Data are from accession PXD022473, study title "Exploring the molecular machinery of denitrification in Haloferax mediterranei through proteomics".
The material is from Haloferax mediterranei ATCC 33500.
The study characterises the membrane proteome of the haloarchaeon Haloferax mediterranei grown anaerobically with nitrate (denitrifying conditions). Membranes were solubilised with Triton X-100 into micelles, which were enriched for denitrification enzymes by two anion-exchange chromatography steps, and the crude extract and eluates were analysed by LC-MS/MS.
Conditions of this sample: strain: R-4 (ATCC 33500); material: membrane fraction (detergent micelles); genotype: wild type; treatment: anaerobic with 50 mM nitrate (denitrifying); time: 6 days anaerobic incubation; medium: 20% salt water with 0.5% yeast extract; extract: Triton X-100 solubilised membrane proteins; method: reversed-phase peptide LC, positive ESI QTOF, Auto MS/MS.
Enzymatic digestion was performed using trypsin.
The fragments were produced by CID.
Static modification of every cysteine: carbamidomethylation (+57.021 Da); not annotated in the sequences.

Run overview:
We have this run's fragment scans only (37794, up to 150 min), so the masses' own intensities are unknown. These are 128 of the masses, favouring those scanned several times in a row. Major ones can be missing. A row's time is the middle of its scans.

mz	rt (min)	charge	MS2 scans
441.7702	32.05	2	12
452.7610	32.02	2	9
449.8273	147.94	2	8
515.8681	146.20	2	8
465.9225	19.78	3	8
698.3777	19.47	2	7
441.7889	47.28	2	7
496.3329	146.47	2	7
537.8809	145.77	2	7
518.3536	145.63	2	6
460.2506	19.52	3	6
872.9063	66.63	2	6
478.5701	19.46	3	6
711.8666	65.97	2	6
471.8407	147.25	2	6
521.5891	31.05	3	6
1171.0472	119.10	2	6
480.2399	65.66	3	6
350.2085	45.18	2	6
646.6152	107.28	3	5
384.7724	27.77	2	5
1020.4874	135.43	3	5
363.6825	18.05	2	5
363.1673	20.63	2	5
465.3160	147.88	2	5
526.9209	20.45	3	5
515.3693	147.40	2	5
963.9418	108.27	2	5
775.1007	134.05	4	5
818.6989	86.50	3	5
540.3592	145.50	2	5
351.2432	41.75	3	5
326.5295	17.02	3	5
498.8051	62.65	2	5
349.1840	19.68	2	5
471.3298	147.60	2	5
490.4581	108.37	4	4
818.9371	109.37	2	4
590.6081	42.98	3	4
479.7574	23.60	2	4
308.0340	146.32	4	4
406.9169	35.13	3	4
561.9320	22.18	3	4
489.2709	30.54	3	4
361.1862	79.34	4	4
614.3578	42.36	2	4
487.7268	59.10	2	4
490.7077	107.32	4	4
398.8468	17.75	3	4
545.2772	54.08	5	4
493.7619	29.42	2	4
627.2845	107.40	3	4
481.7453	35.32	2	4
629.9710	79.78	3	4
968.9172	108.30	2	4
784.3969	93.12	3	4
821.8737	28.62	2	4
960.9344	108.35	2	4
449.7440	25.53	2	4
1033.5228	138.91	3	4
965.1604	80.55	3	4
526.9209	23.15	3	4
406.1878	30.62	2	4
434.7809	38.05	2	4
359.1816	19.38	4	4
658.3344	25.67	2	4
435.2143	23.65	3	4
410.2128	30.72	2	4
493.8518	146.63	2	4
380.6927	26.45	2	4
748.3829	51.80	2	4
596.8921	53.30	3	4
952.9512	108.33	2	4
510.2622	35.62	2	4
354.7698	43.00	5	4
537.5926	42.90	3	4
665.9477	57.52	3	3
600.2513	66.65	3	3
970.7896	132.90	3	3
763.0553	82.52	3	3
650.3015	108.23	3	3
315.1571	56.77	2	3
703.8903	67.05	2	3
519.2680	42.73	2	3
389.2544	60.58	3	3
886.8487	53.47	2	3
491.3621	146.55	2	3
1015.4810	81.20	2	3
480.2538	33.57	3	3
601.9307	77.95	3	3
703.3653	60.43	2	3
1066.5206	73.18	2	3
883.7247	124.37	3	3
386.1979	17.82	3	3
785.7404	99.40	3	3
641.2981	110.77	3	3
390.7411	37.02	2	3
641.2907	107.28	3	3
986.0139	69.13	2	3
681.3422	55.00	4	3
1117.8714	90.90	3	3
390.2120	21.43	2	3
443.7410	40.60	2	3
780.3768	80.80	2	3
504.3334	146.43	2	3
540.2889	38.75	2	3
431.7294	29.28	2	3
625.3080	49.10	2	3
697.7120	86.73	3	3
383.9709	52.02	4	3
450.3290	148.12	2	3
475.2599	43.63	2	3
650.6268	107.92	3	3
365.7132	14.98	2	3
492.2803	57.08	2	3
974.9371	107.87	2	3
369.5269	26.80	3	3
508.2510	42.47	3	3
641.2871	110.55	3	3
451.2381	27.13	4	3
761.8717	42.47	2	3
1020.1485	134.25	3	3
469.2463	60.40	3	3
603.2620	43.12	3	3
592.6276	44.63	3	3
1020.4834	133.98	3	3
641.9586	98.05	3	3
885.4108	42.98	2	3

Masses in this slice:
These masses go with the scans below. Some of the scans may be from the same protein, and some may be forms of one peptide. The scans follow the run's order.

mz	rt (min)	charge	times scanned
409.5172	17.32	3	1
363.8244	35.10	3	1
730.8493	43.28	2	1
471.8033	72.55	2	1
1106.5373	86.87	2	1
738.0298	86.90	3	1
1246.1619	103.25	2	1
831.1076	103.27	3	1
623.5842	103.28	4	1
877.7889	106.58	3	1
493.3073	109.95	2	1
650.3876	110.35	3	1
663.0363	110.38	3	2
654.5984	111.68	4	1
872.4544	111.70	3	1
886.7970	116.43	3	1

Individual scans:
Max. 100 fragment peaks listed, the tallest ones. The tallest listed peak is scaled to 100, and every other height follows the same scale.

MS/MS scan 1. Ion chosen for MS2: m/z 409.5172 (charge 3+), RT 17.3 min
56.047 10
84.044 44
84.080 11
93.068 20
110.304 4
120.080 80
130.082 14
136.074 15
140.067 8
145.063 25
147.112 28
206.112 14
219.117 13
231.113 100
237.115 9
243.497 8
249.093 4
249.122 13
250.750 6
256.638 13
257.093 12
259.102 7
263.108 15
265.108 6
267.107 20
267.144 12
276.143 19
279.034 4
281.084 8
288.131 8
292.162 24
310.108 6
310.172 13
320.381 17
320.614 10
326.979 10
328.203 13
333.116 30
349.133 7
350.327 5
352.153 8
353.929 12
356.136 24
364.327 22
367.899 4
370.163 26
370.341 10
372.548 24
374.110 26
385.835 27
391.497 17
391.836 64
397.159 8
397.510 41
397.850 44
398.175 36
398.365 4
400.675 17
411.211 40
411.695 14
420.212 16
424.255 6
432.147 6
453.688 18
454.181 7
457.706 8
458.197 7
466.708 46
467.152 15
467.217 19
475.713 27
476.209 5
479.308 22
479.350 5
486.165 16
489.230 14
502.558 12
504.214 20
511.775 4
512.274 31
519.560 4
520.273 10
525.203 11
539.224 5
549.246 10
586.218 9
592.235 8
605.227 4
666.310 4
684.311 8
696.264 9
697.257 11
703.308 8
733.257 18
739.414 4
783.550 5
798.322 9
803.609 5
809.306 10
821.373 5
Assignment: EFEHDGTTYK
Probability: 99%
Peak annotations:
y1+: 147.112
y2+: 310.172
y3++: 206.112
y4+: 512.274
y4++: 256.638
y6+: 684.311
y7+: 821.373
y8++: 475.713
y9++: 549.246
y2-H2O+: 292.162
y5-H2O++: 276.143
y6-H2O+: 666.310
y8-H2O++: 466.708
b2-H2O+: 259.102
b4-H2O+: 525.203
b4-H2O++: 263.108
b5-H2O++: 320.614
b6-H2O+: 697.257
b6-H2O++: 349.133
a2+: 249.122
imm E-H2O: 84.044
imm K-NH3: 84.080
imm F: 120.080
imm Y: 136.074

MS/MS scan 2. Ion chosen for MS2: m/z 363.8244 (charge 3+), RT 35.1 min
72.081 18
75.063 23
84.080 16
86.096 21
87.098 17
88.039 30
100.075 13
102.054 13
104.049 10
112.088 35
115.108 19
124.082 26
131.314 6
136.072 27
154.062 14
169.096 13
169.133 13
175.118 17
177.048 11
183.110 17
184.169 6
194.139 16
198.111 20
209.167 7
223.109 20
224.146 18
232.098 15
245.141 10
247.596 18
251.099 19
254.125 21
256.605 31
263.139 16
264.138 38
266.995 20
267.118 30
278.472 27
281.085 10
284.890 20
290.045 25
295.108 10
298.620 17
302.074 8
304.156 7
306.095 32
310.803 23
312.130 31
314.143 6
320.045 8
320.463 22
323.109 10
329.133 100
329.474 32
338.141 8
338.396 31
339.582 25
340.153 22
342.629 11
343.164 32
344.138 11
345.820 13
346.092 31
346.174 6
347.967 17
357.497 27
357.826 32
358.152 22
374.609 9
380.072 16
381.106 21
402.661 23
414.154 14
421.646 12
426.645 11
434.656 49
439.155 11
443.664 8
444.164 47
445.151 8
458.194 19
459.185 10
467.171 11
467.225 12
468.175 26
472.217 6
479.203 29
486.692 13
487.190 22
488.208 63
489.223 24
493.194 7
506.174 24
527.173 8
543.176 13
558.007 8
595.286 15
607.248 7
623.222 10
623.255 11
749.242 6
Assignment: no peptide assigned

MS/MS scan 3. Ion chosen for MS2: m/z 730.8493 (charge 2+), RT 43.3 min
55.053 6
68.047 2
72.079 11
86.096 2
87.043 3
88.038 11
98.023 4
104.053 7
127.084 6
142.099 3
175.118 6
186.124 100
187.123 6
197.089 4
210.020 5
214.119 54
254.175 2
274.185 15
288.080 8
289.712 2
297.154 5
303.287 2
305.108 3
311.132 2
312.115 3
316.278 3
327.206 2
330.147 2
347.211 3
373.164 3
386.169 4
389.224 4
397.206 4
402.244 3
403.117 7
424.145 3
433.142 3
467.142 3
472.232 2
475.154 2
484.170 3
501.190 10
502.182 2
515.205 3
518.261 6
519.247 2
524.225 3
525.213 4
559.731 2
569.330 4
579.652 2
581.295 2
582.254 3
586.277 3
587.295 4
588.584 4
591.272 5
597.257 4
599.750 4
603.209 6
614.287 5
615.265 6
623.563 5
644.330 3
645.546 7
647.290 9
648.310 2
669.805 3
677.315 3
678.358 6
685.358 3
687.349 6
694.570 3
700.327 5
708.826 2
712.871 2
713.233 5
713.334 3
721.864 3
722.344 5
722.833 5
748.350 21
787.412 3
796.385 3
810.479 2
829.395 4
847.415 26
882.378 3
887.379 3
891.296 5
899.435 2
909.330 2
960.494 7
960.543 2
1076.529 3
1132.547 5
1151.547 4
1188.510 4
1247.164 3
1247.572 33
Assignment: NVDGDIVTEEDVR
Probability: 99%
Peak annotations:
y1+: 175.118
y2+: 274.185
y4+: 518.261
y5+: 647.290
y6+: 748.350
y7+: 847.415
y8+: 960.494
y10+: 1132.547
y11+: 1247.572
b2+: 214.119
b4+: 386.169
b5+: 501.190
b6+: 614.287
b7+: 713.334
y7-H2O+: 829.395
y8-NH3++: 472.232
b2-NH3+: 197.089
b3-H2O+: 311.132
b3-NH3+: 312.115
b5-NH3+: 484.170
b6-NH3+: 597.257
b8-H2O+: 796.385
a2+: 186.124
prec-NH3++: 722.344
int. DGD: 288.080
imm V: 72.079
imm L/I: 86.096
imm D: 88.038

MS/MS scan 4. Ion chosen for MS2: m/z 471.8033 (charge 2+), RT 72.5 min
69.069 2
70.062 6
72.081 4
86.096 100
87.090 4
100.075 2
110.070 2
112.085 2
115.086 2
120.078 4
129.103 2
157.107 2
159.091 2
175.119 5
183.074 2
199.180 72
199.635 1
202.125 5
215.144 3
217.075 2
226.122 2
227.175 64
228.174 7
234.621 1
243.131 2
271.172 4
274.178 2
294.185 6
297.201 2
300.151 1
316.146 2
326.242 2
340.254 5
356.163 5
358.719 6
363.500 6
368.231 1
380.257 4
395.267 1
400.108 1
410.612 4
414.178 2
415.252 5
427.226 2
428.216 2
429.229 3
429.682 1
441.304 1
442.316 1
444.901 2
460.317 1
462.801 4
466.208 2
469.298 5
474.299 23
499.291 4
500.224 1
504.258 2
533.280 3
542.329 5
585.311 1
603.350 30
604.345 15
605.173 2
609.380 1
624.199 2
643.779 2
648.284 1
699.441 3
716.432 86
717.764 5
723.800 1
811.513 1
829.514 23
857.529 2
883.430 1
Assignment: ILLESVLR
Probability: 99%
Peak annotations:
y1+: 175.119
y4+: 474.299
y5+: 603.350
y6+: 716.432
y6++: 358.719
y7+: 829.514
b2+: 227.175
b3+: 340.254
b4+: 469.298
y1-H2O+: 157.107
y2-NH3+: 271.172
y7-H2O+: 811.513
a2+: 199.180
a4+: 441.304
prec-H2O++: 462.801
int. LE: 243.131
imm V: 72.081
imm L/I: 86.096
imm R-NH3: 112.085

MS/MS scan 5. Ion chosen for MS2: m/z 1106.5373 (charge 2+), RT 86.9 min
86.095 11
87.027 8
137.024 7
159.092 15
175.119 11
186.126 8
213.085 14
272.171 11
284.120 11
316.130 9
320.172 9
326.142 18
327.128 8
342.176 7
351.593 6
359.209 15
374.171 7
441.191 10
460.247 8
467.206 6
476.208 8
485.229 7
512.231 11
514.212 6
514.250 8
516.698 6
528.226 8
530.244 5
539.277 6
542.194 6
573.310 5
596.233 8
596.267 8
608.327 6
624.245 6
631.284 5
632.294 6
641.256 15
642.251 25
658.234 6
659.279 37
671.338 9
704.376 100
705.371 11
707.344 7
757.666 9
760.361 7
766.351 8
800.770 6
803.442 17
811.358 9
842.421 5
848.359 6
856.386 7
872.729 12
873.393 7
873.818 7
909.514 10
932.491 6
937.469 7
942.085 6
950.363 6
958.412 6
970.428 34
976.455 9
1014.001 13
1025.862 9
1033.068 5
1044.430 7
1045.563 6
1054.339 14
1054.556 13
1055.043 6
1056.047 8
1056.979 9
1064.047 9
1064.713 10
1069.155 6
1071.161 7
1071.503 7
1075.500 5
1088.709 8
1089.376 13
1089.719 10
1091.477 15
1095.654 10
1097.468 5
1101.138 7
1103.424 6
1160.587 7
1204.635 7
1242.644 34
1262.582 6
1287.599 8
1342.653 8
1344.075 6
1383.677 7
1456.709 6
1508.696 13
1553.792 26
Assignment: NAASWEPDVPNVEVPFTPSR
Probability: 99%
Peak annotations:
y1+: 175.119
y3+: 359.209
y4+: 460.247
y6+: 704.376
y7+: 803.442
y8+: 932.491
y10++: 573.310
y11+: 1242.644
y14+: 1553.792
y18++: 1014.001
b5+: 530.244
b6+: 659.279
b9+: 970.428
b14+: 1508.696
y3-NH3+: 342.176
b4-H2O+: 326.142
b4-NH3+: 327.128
b5-H2O+: 512.231
b6-H2O+: 641.256
b6-NH3+: 642.251
b12-H2O+: 1262.582
a6+: 631.284
int. WE: 316.130
imm W: 159.092

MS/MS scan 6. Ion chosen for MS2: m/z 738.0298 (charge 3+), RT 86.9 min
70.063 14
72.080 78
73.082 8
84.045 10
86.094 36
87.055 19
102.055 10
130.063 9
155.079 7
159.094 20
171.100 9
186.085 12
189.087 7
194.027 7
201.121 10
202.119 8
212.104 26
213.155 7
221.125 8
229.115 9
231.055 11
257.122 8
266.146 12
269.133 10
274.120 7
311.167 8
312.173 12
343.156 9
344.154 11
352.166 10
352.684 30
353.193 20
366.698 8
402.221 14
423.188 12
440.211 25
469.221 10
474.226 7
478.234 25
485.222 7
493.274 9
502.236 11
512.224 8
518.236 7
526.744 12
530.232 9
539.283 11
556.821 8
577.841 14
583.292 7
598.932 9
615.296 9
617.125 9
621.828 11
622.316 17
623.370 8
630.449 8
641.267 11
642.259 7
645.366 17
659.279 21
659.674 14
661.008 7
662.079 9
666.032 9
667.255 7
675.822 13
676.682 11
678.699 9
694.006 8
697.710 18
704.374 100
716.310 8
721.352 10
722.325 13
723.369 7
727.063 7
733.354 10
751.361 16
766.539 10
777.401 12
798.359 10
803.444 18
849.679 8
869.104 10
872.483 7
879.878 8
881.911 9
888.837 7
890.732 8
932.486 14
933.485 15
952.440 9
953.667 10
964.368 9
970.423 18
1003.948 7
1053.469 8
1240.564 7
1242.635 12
Same neutral mass as scan 5, at another charge and at about the same time. Recurring here: scan 5's b5+, b6+, b9+, y6+, y7+, y8+ and y11+.
Assignment: NAASWEPDVPNVEVPFTPSR
Probability: 90%
Peak annotations:
y6+: 704.374
y6++: 352.684
y7+: 803.444
y7++: 402.221
y8+: 932.486
y11+: 1242.635
y11++: 621.828
y14++: 777.401
b2+: 186.085
b3+: 257.122
b4+: 344.154
b5+: 530.232
b6+: 659.279
b9+: 970.423
y3-H2O++: 171.100
b5-H2O+: 512.224
b6-H2O+: 641.267
b6-NH3+: 642.259
a1+: 87.055
a5+: 502.236
int. VPN: 311.167
int. PNVE: 440.211
int. PNVEV: 539.283
int. PDVPNV: 622.316
imm P: 70.063
imm V: 72.080
imm E-H2O: 84.045
imm E: 102.055
imm W: 159.094
imm V isotope: 73.082
y8+ isotope: 933.485

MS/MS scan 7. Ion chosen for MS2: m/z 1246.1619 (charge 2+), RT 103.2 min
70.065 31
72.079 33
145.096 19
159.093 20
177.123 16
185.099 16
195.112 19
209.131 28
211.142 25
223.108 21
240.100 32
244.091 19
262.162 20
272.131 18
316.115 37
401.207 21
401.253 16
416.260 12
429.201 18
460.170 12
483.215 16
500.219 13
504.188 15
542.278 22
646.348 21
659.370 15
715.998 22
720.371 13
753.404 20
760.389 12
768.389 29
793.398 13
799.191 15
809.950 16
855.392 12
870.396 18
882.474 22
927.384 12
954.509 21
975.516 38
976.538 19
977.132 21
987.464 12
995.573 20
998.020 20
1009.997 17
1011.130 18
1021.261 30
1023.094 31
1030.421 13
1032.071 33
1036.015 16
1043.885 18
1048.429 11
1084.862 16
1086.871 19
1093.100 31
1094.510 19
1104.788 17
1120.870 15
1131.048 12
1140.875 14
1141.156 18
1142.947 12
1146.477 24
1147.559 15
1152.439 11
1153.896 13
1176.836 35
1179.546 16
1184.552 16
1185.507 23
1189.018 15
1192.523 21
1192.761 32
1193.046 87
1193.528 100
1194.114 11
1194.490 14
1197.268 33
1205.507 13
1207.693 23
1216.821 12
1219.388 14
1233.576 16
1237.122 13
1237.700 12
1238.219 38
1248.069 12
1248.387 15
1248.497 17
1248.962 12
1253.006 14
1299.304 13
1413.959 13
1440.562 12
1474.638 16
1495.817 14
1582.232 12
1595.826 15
Assignment: LEGELPEGATATDLVLHVTEQLR
Probability: 90%
Peak annotations:
y3+: 416.260
y5+: 646.348
y7+: 882.474
y8+: 995.573
y10+: 1207.693
y18++: 975.516
y19++: 1032.071
b4+: 429.201
b5+: 542.278
b7+: 768.389
imm P: 70.065
imm V: 72.079

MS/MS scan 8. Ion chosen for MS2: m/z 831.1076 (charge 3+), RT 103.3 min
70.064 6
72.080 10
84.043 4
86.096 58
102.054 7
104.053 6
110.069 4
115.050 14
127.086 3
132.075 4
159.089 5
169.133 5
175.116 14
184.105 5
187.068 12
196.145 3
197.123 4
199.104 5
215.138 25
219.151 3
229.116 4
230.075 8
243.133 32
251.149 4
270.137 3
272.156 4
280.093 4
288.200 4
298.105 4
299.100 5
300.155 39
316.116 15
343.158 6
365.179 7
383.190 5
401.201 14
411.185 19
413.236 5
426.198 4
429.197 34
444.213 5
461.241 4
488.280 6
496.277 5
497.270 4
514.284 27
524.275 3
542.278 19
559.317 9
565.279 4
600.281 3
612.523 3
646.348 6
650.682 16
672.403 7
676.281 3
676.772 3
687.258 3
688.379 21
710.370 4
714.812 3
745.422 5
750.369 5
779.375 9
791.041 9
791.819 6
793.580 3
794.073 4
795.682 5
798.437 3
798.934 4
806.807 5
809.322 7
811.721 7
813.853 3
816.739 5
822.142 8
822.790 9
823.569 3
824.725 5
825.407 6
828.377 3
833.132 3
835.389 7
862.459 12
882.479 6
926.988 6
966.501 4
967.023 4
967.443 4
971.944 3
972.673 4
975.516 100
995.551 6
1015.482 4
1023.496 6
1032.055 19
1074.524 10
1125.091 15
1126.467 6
Same neutral mass as scan 7, in a different charge state and at about the same time. Recurring here: scan 7's b4+, b5+, y5+, y7+, y8+, y18++ and y19++.
Assignment: LEGELPEGATATDLVLHVTEQLR
Probability: 99%
Peak annotations:
y1+: 175.116
y2+: 288.200
y5+: 646.348
y6+: 745.422
y7+: 882.479
y8+: 995.551
y14++: 798.437
y16++: 862.459
y17++: 926.988
y18++: 975.516
y19++: 1032.055
y21++: 1125.091
b2+: 243.133
b3+: 300.155
b4+: 429.197
b5+: 542.278
b8+: 825.407
y18-H2O++: 966.501
b4-H2O+: 411.185
b5-H2O+: 524.275
b7-H2O+: 750.369
a2+: 215.138
a3+: 272.156
a4+: 401.201
a5+: 514.284
int. DL: 229.116
int. LH: 251.149
imm P: 70.064
imm V: 72.080
imm E-H2O: 84.043
imm L/I: 86.096
imm E: 102.054
imm H: 110.069
y14++ isotope: 798.934

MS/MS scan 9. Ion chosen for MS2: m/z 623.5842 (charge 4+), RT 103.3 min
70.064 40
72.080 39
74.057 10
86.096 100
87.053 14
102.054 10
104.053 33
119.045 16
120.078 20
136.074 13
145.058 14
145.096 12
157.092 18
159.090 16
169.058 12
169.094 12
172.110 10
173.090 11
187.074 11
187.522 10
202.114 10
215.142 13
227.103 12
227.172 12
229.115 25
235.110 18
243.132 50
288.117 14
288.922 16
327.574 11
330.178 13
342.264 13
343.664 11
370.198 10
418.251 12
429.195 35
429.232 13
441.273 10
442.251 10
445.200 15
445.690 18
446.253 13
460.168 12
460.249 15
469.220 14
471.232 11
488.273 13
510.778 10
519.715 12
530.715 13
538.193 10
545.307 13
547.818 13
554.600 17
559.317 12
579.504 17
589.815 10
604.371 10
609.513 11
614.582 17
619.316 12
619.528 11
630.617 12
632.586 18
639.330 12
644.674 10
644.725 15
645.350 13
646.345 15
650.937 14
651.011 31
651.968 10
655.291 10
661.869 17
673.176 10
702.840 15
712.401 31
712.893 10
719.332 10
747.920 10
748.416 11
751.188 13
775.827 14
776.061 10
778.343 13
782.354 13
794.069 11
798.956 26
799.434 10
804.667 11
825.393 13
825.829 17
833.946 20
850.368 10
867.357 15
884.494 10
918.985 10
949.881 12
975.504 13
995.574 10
The same neutral mass as scan 7, at another charge and at about the same time. The peaks in common include that scan's b4+, y5+, y8+ and y18++.
Assignment: LEGELPEGATATDLVLHVTEQLR
Probability: 99%
Peak annotations:
y4+: 545.307
y5+: 646.345
y8+: 995.574
y9++: 547.818
y10++: 604.371
y11++: 661.869
y12++: 712.401
y13++: 747.920
y15++: 833.946
y18++: 975.504
b2+: 243.132
b4+: 429.195
b6+: 639.330
b8+: 825.393
a2+: 215.142
prec-NH3++++: 619.316
int. ATD: 288.117
int. TDLV: 429.232
imm P: 70.064
imm V: 72.080
imm L/I: 86.096
imm E: 102.054
y13++ isotope: 748.416

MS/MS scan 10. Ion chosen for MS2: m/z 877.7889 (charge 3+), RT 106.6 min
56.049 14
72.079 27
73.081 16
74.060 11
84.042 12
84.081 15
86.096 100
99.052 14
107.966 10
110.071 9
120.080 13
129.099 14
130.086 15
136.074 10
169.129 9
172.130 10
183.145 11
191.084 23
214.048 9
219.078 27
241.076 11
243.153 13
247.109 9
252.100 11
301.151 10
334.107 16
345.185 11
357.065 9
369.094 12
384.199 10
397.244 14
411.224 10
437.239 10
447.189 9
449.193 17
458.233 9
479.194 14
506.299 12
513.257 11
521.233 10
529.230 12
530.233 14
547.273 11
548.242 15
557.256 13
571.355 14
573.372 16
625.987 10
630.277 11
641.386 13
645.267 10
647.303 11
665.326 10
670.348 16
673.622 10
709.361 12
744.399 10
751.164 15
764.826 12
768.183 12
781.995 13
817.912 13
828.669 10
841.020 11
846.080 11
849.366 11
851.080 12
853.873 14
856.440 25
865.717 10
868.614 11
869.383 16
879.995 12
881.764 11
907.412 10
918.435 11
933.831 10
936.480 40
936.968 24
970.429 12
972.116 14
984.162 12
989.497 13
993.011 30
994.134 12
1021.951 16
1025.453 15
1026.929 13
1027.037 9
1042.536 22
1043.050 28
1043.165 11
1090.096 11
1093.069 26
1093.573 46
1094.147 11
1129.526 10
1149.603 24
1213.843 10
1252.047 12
Assignment: M[+15.9949]ADLTVLEEQGLCDLDKLPVSIR
Probability: 90%
Peak annotations:
y5+: 571.355
y16++: 936.480
y17++: 993.011
y18++: 1042.536
y19++: 1093.069
y20++: 1149.603
b2+: 219.078
b3+: 334.107
b4+: 447.189
b5+: 548.242
b6+: 647.303
b5-H2O+: 530.233
b10-NH3+: 1129.526
a2+: 191.084
int. LPVS: 397.244
imm V: 72.079
imm T: 74.060
imm K-NH3: 84.081
imm L/I: 86.096
y19++ isotope: 1093.573

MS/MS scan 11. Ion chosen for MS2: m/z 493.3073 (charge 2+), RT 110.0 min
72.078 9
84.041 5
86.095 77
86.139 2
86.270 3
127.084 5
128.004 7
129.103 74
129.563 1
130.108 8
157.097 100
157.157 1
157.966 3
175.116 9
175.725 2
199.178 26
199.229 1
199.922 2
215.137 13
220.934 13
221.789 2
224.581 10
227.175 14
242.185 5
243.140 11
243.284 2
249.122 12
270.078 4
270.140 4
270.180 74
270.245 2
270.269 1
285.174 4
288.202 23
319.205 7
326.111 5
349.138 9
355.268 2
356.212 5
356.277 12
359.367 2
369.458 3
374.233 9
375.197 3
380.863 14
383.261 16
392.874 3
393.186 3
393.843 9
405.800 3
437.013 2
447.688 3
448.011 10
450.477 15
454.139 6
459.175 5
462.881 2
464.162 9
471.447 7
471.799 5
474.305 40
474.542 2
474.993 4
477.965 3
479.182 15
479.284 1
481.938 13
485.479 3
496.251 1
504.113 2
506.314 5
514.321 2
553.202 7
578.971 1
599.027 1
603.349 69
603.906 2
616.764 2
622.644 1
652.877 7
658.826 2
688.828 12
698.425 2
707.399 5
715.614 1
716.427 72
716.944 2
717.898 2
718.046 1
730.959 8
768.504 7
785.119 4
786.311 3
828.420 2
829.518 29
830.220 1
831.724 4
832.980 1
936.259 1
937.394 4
Against scan 4, the neutral mass is about 43.01 Da heavier. The peaks in common include scan 4's y1+, y4+, y5+, y6+ and y7+. Shifted by that mass: scan 4's b2+ to 270.180, b3+ to 383.261.
Assignment: [+43.0058]-ILLESVLR
Probability: 85%
Runners-up: anything else - 15%
Peak annotations:
y1+: 175.116
y2+: 288.202
y4+: 474.305
y5+: 603.349
y6+: 716.427
y7+: 829.518
b1+: 157.097
b2+: 270.180
b3+: 383.261
y6-H2O+: 698.425
a1+: 129.103
a2+: 242.185
a3+: 355.268
int. LL: 227.175
imm V: 72.078
imm L/I: 86.095
a1+ isotope: 130.108

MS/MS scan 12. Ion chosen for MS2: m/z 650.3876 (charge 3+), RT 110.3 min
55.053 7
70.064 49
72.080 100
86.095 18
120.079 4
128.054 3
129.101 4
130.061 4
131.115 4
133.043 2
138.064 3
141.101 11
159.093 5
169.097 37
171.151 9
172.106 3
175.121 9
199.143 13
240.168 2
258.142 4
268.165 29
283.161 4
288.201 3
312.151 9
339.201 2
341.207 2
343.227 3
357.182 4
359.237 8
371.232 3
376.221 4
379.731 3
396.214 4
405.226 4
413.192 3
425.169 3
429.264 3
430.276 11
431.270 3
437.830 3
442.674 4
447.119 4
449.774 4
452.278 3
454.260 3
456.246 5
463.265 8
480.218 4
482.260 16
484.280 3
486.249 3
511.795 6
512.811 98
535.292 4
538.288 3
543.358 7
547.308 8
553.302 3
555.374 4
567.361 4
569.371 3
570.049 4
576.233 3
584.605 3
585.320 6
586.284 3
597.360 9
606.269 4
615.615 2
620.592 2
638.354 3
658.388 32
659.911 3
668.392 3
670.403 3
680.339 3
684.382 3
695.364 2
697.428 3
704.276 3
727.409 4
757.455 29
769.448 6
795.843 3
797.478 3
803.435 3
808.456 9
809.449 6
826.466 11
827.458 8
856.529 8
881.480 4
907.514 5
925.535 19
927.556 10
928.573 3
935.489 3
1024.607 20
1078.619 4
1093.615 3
Assignment: VVLQDLTGVPAVVDLAALR
Probability: 99%
Peak annotations:
y1+: 175.121
y2+: 288.201
y3+: 359.237
y4+: 430.276
y5+: 543.358
y6+: 658.388
y7+: 757.455
y8+: 856.529
y9+: 927.556
y10+: 1024.607
y10++: 512.811
b2+: 199.143
b6+: 668.392
b7+: 769.448
b8+: 826.466
b9+: 925.535
b11+: 1093.615
b5-NH3+: 538.288
b8-H2O+: 808.456
b8-NH3+: 809.449
b9-H2O+: 907.514
a2+: 171.151
int. PA-CO: 141.101
int. PA: 169.097
int. TGV: 258.142
int. VPA: 268.165
int. VLQD: 456.246
int. PAVVD: 482.260
imm P: 70.064
imm V: 72.080
imm L/I: 86.095

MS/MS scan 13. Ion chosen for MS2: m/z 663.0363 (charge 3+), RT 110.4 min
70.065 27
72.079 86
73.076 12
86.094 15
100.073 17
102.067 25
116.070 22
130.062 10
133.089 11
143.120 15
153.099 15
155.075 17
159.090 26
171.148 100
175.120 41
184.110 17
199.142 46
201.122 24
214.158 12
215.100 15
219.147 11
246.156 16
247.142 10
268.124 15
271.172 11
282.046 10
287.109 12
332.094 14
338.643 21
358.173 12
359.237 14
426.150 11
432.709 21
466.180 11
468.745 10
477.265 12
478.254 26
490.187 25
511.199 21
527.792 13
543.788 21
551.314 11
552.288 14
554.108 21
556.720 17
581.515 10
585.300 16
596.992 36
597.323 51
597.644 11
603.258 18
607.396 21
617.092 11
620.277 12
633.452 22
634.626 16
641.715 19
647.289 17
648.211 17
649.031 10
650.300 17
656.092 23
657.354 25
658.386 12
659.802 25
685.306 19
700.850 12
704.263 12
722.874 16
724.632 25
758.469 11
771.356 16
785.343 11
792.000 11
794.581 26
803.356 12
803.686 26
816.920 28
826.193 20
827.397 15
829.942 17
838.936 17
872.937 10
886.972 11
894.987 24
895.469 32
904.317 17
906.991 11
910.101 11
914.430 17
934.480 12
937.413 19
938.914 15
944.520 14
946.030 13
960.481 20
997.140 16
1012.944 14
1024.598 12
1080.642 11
Assignment: unidentified

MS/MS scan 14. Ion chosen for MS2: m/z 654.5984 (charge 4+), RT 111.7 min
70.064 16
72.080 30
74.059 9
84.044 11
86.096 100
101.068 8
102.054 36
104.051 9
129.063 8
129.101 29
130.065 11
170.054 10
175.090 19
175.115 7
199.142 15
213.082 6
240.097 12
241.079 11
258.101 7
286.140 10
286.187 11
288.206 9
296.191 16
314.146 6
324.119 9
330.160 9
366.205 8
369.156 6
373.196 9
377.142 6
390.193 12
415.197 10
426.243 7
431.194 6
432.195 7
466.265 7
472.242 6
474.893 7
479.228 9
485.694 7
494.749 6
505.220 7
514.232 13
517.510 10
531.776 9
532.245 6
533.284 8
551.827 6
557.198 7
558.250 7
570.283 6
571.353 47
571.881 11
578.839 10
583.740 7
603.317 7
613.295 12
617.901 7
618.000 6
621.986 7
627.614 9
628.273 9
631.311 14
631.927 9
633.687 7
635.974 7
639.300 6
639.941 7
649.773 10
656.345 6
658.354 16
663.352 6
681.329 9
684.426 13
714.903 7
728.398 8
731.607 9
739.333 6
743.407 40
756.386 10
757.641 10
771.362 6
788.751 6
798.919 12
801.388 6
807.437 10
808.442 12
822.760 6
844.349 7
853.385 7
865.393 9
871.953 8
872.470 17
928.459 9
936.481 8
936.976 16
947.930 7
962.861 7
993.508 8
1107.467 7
Relative to scan 10, this peptide measures about 15.98 Da lighter. Recurring here: scan 10's y5+ and y16++. Shifted by that mass: scan 10's b6+ to 631.311.
Assignment: MADLTVLEEQGLCDLDKLPVSIR
Probability: 90%
Peak annotations:
y2+: 288.206
y5+: 571.353
y5++: 286.187
y11++: 658.354
y12++: 714.903
y13++: 743.407
y14++: 807.437
y15++: 871.953
y16++: 936.481
b4+: 431.194
b5+: 532.245
b6+: 631.311
y14-NH3++: 798.919
b5-H2O+: 514.232
b6-H2O+: 613.295
a2+: 175.090
a6+: 603.317
int. DLDK: 472.242
imm P: 70.064
imm V: 72.080
imm T: 74.059
imm E-H2O: 84.044
imm L/I: 86.096
imm E: 102.054
imm M: 104.051
y16++ isotope: 936.976

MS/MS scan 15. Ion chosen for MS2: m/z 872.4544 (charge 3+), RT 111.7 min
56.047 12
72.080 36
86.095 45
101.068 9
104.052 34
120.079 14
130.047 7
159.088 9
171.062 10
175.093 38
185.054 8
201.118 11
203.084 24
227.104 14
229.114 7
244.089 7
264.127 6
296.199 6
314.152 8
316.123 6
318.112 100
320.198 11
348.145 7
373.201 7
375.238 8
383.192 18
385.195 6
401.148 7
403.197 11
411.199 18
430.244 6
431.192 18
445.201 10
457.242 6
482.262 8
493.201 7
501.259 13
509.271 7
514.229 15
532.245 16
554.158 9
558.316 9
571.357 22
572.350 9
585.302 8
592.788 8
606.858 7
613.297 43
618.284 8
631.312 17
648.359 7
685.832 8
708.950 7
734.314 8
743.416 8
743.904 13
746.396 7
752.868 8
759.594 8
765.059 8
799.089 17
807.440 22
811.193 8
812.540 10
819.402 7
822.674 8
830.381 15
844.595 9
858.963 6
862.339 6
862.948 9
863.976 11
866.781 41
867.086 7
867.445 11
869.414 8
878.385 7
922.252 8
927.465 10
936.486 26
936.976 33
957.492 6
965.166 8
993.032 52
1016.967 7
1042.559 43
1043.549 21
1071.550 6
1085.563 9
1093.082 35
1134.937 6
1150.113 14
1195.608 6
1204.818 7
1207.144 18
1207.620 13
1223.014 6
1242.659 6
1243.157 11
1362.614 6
The same neutral mass as scan 14, at another charge and at about the same time. Recurring here: that scan's b4+, b5+, b6+, y5+, y13++, y14++ and y16++.
Assignment: MADLTVLEEQGLCDLDKLPVSIR
Probability: 99%
Peak annotations:
y3+: 375.238
y5+: 571.357
y7+: 812.540
y13++: 743.416
y14++: 807.440
y16++: 936.486
y17++: 993.032
y18++: 1042.559
y19++: 1093.082
y21++: 1207.144
y22++: 1242.659
b2+: 203.084
b3+: 318.112
b4+: 431.192
b5+: 532.245
b6+: 631.312
y15-H2O++: 862.948
y16-H2O++: 927.465
b5-H2O+: 514.229
b6-H2O+: 613.297
prec-NH3+++: 866.781
imm V: 72.080
imm L/I: 86.095
imm M: 104.052
y22++ isotope: 1243.157

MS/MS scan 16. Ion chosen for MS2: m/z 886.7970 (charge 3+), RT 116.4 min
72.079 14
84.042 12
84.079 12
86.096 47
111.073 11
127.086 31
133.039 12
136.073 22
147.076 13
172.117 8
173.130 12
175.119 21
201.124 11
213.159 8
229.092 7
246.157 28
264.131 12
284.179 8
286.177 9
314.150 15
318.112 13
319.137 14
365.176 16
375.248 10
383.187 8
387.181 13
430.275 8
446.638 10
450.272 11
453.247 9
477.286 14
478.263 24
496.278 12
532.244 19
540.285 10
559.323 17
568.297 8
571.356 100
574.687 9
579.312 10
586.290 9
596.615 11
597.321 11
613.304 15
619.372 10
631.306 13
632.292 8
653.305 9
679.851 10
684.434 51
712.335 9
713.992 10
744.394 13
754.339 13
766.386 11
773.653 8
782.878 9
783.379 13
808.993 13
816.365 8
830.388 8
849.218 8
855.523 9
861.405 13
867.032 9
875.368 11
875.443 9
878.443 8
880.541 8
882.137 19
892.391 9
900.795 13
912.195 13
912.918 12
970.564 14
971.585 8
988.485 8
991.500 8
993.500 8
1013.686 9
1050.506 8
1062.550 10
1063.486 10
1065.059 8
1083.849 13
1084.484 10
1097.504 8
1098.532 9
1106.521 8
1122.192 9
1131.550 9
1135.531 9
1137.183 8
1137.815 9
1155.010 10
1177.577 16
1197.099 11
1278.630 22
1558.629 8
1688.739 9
Assignment: MADLTVLEEQGLCDLDK[+43.0058]LPVSIR
Probability: 40%
Runners-up: anything else - 60%
Peak annotations:
y1+: 175.119
y5+: 571.356
y5++: 286.177
y6+: 684.434
y8+: 970.564
y11++: 679.851
b3+: 318.112
b5+: 532.244
b6+: 631.306
b7+: 744.394
b6-H2O+: 613.304
b21-NH3++: 1177.577
imm V: 72.079
imm L/I: 86.096

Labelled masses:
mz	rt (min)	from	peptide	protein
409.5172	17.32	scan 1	EFEHDGTTYK	acnA
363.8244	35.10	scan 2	unknown	-
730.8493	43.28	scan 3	NVDGDIVTEEDVR	acnA
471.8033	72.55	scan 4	ILLESVLR	acnA
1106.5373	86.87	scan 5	NAASWEPDVPNVEVPFTPSR	acnA
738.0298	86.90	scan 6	NAASWEPDVPNVEVPFTPSR	acnA
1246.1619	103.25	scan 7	LEGELPEGATATDLVLHVTEQLR	acnA
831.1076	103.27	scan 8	LEGELPEGATATDLVLHVTEQLR	acnA
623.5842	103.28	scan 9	LEGELPEGATATDLVLHVTEQLR	acnA
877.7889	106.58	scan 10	M[+15.9949]ADLTVLEEQGLCDLDKLPVSIR	acnA
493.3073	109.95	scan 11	[+43.0058]-ILLESVLR	acnA
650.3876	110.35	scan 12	VVLQDLTGVPAVVDLAALR	acnA
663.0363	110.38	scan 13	unknown	-
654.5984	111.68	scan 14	MADLTVLEEQGLCDLDKLPVSIR	acnA
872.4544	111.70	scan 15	MADLTVLEEQGLCDLDKLPVSIR	acnA
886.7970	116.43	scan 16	MADLTVLEEQGLCDLDK[+43.0058]LPVSIR (only a guess)	acnA, if the peptide is right

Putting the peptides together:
- Scans 1, 3, 4, 5, 6, 7, 8, 9, 10, 11, 12, 14 and 15: 7 peptides of Aconitate hydratase (acnA, I3R1X8). These scans cover residues 12-104 and 254-276 of its 926 residues. Scan 16 may belong here too.